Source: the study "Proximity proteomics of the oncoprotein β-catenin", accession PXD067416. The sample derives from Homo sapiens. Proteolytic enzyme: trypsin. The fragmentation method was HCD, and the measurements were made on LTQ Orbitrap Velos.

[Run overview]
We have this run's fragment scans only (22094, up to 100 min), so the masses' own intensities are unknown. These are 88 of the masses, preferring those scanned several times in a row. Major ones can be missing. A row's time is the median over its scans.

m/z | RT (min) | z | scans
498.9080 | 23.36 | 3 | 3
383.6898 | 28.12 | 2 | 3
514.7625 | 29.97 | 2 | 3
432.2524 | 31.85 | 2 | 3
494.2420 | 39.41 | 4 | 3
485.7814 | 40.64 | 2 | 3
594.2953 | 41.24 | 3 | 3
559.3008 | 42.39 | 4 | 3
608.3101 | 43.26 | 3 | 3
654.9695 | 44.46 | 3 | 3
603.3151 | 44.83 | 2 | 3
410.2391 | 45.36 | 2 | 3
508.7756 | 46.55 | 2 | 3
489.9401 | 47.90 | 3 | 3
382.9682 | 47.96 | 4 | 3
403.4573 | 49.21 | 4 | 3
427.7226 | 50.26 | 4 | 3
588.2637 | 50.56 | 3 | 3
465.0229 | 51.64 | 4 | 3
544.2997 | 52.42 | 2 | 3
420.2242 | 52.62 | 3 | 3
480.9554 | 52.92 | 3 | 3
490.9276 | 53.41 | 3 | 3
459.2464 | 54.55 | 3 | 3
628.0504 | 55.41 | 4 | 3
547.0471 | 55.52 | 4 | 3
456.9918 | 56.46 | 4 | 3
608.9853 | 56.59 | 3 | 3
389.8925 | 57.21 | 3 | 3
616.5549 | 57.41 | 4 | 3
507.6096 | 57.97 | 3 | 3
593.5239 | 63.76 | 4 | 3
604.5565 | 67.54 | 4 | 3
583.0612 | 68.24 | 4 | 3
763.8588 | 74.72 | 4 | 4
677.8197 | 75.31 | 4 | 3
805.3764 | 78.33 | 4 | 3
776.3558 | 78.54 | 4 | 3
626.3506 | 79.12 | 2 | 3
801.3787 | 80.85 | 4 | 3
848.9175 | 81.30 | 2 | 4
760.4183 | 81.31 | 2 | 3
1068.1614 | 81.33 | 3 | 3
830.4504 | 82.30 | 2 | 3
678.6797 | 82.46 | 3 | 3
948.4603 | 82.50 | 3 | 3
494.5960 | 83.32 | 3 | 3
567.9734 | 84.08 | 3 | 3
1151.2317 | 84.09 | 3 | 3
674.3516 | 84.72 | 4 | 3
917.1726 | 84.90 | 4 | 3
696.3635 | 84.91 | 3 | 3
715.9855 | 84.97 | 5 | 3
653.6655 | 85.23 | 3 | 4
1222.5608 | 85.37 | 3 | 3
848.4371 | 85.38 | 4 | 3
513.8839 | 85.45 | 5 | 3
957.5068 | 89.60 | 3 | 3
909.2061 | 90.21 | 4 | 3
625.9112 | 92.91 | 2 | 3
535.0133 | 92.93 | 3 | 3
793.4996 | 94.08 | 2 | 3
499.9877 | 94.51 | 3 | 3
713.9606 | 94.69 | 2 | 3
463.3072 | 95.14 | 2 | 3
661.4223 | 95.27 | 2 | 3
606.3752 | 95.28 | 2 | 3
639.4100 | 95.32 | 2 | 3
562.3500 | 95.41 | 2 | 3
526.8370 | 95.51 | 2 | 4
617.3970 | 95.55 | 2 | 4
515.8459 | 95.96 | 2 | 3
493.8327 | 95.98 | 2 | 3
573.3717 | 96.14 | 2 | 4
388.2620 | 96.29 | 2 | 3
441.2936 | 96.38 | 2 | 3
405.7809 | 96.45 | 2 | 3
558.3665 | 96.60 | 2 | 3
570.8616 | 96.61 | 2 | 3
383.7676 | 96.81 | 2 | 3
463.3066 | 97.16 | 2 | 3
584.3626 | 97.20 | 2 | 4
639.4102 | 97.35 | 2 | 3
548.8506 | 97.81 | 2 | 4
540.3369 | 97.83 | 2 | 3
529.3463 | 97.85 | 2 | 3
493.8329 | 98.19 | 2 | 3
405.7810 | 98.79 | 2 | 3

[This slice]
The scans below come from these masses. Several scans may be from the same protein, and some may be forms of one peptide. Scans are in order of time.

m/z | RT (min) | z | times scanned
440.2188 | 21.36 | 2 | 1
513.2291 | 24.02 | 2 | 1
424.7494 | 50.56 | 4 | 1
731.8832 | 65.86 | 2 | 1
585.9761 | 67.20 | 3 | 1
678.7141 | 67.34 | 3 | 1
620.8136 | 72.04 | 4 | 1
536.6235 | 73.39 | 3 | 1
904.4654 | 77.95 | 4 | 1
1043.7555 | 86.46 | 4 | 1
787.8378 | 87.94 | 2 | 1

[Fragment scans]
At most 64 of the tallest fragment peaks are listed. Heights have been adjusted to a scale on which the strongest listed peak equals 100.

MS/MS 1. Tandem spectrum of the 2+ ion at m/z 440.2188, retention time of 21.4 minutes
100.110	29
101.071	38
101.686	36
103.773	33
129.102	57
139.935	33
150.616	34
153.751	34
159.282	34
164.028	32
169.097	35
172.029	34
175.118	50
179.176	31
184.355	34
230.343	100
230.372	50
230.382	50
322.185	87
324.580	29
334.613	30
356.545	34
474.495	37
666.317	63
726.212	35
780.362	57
Peptide matches: {"VNTQDFR": "70%"}
Protein: Tight junction protein 2 (TJP2, Q9UDY2), if the peptide is right
Peak assignments: y2 = 322.185; y5 = 666.317; y6 = 780.362; y1 = 175.118; Q immonium = 101.071

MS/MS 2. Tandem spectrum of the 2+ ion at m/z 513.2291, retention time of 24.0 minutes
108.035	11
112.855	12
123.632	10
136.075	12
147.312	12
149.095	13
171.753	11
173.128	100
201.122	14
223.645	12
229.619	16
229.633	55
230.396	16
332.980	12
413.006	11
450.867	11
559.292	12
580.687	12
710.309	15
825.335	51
Peptide matches: {"SIDQDYER": "90%"}
Protein: Tight junction protein 2 (TJP2, Q9UDY2)
Peak assignments: a2 = 173.128; y6 = 825.335; y5 = 710.309; b2 = 201.122; Y immonium = 136.075

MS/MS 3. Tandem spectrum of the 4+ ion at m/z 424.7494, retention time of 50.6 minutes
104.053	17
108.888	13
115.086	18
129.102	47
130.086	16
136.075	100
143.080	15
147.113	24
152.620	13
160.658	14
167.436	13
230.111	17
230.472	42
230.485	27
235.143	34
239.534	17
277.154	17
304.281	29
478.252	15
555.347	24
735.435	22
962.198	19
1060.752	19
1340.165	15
Peptide matches: {"KKQLSFISPPTPQPK": "60%"}
Protein: U4/U6 small nuclear ribonucleoprotein Prp3 (PRPF3, O43395), if the peptide is right
Peak assignments: b2(2+) = 129.102; y4(2+) = 235.143; y1 = 147.113; y5-17(2+) = 277.154; y1-17 = 130.086

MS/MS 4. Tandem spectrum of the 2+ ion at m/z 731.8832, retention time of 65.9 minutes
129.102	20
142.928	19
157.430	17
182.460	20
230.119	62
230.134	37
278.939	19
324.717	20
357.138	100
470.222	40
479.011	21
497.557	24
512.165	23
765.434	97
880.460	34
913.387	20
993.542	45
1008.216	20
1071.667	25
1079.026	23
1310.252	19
Peptide matches: {"(ac)-AENLLDGPPNPKR": "90%"}
Protein: CREB-binding protein (CREBBP, Q92793)
Peak assignments: b3 = 357.138; y7 = 765.434; y9 = 993.542; b4 = 470.222; y8 = 880.460

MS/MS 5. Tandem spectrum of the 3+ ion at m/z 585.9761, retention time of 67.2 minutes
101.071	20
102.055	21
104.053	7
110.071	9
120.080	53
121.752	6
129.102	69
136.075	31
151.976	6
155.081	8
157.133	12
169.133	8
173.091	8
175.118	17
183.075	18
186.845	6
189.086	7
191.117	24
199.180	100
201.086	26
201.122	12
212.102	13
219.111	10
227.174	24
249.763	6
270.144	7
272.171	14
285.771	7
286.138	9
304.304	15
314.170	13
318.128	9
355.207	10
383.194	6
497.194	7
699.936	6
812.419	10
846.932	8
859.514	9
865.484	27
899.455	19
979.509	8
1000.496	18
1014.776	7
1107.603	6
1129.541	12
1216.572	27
Peptide matches: {"LLEAISETSSQLEHAK": "90%"}
Protein: A-kinase anchor protein 9 (AKAP9, Q99996)
Peak assignments: a2 = 199.180; y1-18 = 129.102; y11 = 1216.572; b2 = 227.174; E immonium = 102.055; Q immonium = 101.071; y8 = 899.455; y9 = 1000.496; int LEA = 314.170; y10 = 1129.541; y2-17 = 201.122; y3 = 355.207; y7 = 812.419; H immonium = 110.071; int SET = 318.128

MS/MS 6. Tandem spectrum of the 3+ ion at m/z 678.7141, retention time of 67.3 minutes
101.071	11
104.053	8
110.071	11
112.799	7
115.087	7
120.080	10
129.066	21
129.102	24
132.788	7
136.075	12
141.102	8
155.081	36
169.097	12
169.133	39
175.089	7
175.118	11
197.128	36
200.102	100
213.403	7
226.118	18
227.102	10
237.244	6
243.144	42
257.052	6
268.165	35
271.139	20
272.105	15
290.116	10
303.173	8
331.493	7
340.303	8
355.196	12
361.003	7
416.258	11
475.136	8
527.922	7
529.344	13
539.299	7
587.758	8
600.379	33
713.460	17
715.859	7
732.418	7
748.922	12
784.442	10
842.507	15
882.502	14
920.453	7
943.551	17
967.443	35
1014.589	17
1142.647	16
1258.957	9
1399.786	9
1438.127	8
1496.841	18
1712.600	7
Peptide matches: {"AGAAPVAPEKQATELALLQR": "99%"}
Protein: Rho guanine nucleotide exchange factor 2 (ARHGEF2, Q92974)
Peak assignments: b3 = 200.102; a4 = 243.144; int PV-28 = 169.133; int PV = 197.128; int APV = 268.165; y5 = 600.379; b2 = 129.066; b4 = 271.139; y13 = 1496.841; y8 = 943.551; y6 = 713.460; y9 = 1014.589; y10 = 1142.647; y7 = 842.507; y16(2+) = 882.502; y4 = 529.344; int PEK = 355.196; y13(2+) = 748.922; int AP = 169.097; a2 = 101.071; y3 = 416.258; y1 = 175.118; int PE = 227.102; y14(2+) = 784.442; y12 = 1399.786; int AP-28 = 141.102; y2 = 303.173

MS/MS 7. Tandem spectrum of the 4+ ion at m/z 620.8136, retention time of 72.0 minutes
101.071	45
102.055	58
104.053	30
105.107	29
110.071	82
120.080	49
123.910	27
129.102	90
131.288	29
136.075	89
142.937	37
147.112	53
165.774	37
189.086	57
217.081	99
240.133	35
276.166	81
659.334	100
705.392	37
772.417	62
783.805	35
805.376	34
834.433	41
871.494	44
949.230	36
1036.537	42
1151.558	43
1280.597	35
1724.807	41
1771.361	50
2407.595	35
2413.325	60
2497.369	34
Peptide matches: {"NKESSLLVSELEDTTEKTAETR": "90%"}
Protein: Kinesin-like protein KIF14 (KIF14, Q15058)
Peak assignments: b6 = 659.334; y2 = 276.166; b7 = 772.417; E immonium = 102.055; b8 = 871.494; y10 = 1151.558; y9 = 1036.537; y7 = 834.433; y6 = 705.392; y11 = 1280.597; y14(2+) = 805.376

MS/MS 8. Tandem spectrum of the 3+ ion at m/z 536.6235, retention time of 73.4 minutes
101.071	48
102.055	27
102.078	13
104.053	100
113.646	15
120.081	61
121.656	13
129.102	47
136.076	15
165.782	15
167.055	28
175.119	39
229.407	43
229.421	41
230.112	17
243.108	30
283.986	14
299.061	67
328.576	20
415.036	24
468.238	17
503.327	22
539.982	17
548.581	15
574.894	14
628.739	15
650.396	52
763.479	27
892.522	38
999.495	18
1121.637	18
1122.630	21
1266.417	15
Peptide matches: {"MNQLTQELFSLKR": "99%"}
Protein: A-kinase anchor protein 9 (AKAP9, Q99996)
Peak assignments: M immonium = 104.053; F immonium = 120.081; y5 = 650.396; Q immonium = 101.071; y1 = 175.119; y7 = 892.522; y6 = 763.479; E immonium = 102.055; y4 = 503.327; y9 = 1121.637

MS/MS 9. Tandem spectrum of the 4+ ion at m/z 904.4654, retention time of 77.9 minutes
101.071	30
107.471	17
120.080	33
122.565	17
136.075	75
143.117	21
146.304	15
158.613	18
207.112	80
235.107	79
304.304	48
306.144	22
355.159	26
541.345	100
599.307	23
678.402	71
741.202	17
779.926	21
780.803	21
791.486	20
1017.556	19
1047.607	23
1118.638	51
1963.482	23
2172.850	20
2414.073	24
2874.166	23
Peptide matches: {"AYAPEQLQKQDNLTIDTQYYLAQQIHPVVAR": "60%"}
Protein: DNA polymerase alpha catalytic subunit (POLA1, P09884), if the peptide is right
Peak assignments: y5 = 541.345; a2 = 207.112; b2 = 235.107; Y immonium = 136.075; y6 = 678.402; y10 = 1118.638; Q immonium = 101.071; int PEQ = 355.159; y9 = 1047.607; b3 = 306.144; y7 = 791.486

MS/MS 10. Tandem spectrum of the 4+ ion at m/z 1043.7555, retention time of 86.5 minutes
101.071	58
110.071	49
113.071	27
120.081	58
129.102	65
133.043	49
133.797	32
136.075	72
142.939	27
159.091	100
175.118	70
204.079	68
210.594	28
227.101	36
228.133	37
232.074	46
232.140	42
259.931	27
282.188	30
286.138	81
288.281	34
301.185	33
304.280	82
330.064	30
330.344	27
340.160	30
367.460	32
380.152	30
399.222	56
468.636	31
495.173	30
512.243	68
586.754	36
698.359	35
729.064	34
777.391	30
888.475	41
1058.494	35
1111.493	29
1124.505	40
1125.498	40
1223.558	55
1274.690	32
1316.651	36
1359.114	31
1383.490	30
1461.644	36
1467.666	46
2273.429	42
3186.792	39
Peptide matches: no peptide assigned

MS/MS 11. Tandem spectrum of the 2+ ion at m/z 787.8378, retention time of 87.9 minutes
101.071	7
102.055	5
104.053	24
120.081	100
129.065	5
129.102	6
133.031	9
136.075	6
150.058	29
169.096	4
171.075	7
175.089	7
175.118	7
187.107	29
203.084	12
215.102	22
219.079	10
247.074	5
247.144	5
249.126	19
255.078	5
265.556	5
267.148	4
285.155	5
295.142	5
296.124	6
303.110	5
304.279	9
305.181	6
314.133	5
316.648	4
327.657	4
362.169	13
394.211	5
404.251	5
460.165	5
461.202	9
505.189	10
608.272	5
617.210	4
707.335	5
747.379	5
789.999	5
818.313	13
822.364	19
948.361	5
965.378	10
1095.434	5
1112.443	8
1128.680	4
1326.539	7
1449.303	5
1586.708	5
Peptide matches: {"MAMGNPSEFFVDVM": "99%"}
Protein: Segment polarity protein dishevelled homolog DVL-2 (DVL2, O14641) (or a close relative)
Peak assignments: F immonium = 120.081; int VD-28 = 187.107; y1 = 150.058; M immonium = 104.053; int VD = 215.102; y2 = 249.126; int FVD = 362.169; b8 = 818.313; b2 = 203.084; b9 = 965.378; b5 = 505.189; int PSEF = 461.202; b10 = 1112.443; a2 = 175.089; b12 = 1326.539; int PSE-18 = 296.124; int FV = 247.144; int MGN = 303.110; b9-17 = 948.361; int PSEFFV = 707.335; E immonium = 102.055; int FF = 295.142; int PSE = 314.133; b10-17 = 1095.434; int FFV = 394.211; int PSEFF = 608.272; int FF-28 = 267.148

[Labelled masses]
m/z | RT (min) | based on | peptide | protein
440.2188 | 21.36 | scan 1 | VNTQDFR (uncertain) | TJP2, if the peptide is right
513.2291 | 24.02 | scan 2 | SIDQDYER | TJP2
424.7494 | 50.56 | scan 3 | KKQLSFISPPTPQPK (uncertain) | PRPF3, if the peptide is right
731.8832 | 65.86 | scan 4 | (ac)-AENLLDGPPNPKR | CREBBP
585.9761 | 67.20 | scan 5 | LLEAISETSSQLEHAK | AKAP9
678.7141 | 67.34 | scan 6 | AGAAPVAPEKQATELALLQR | ARHGEF2
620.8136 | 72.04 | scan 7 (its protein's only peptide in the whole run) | NKESSLLVSELEDTTEKTAETR | KIF14 (rests on one peptide)
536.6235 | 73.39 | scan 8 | MNQLTQELFSLKR | AKAP9
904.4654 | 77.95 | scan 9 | AYAPEQLQKQDNLTIDTQYYLAQQIHPVVAR (uncertain) | POLA1, if the peptide is right
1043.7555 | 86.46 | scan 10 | unknown | -
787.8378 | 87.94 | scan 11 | MAMGNPSEFFVDVM | DVL2 (or a close relative)

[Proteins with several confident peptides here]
- Scans 5 and 8: 2 peptides of A-kinase anchor protein 9 (AKAP9, Q99996). These scans cover residues 1857-1872 and 2423-2435 of its 3907 residues.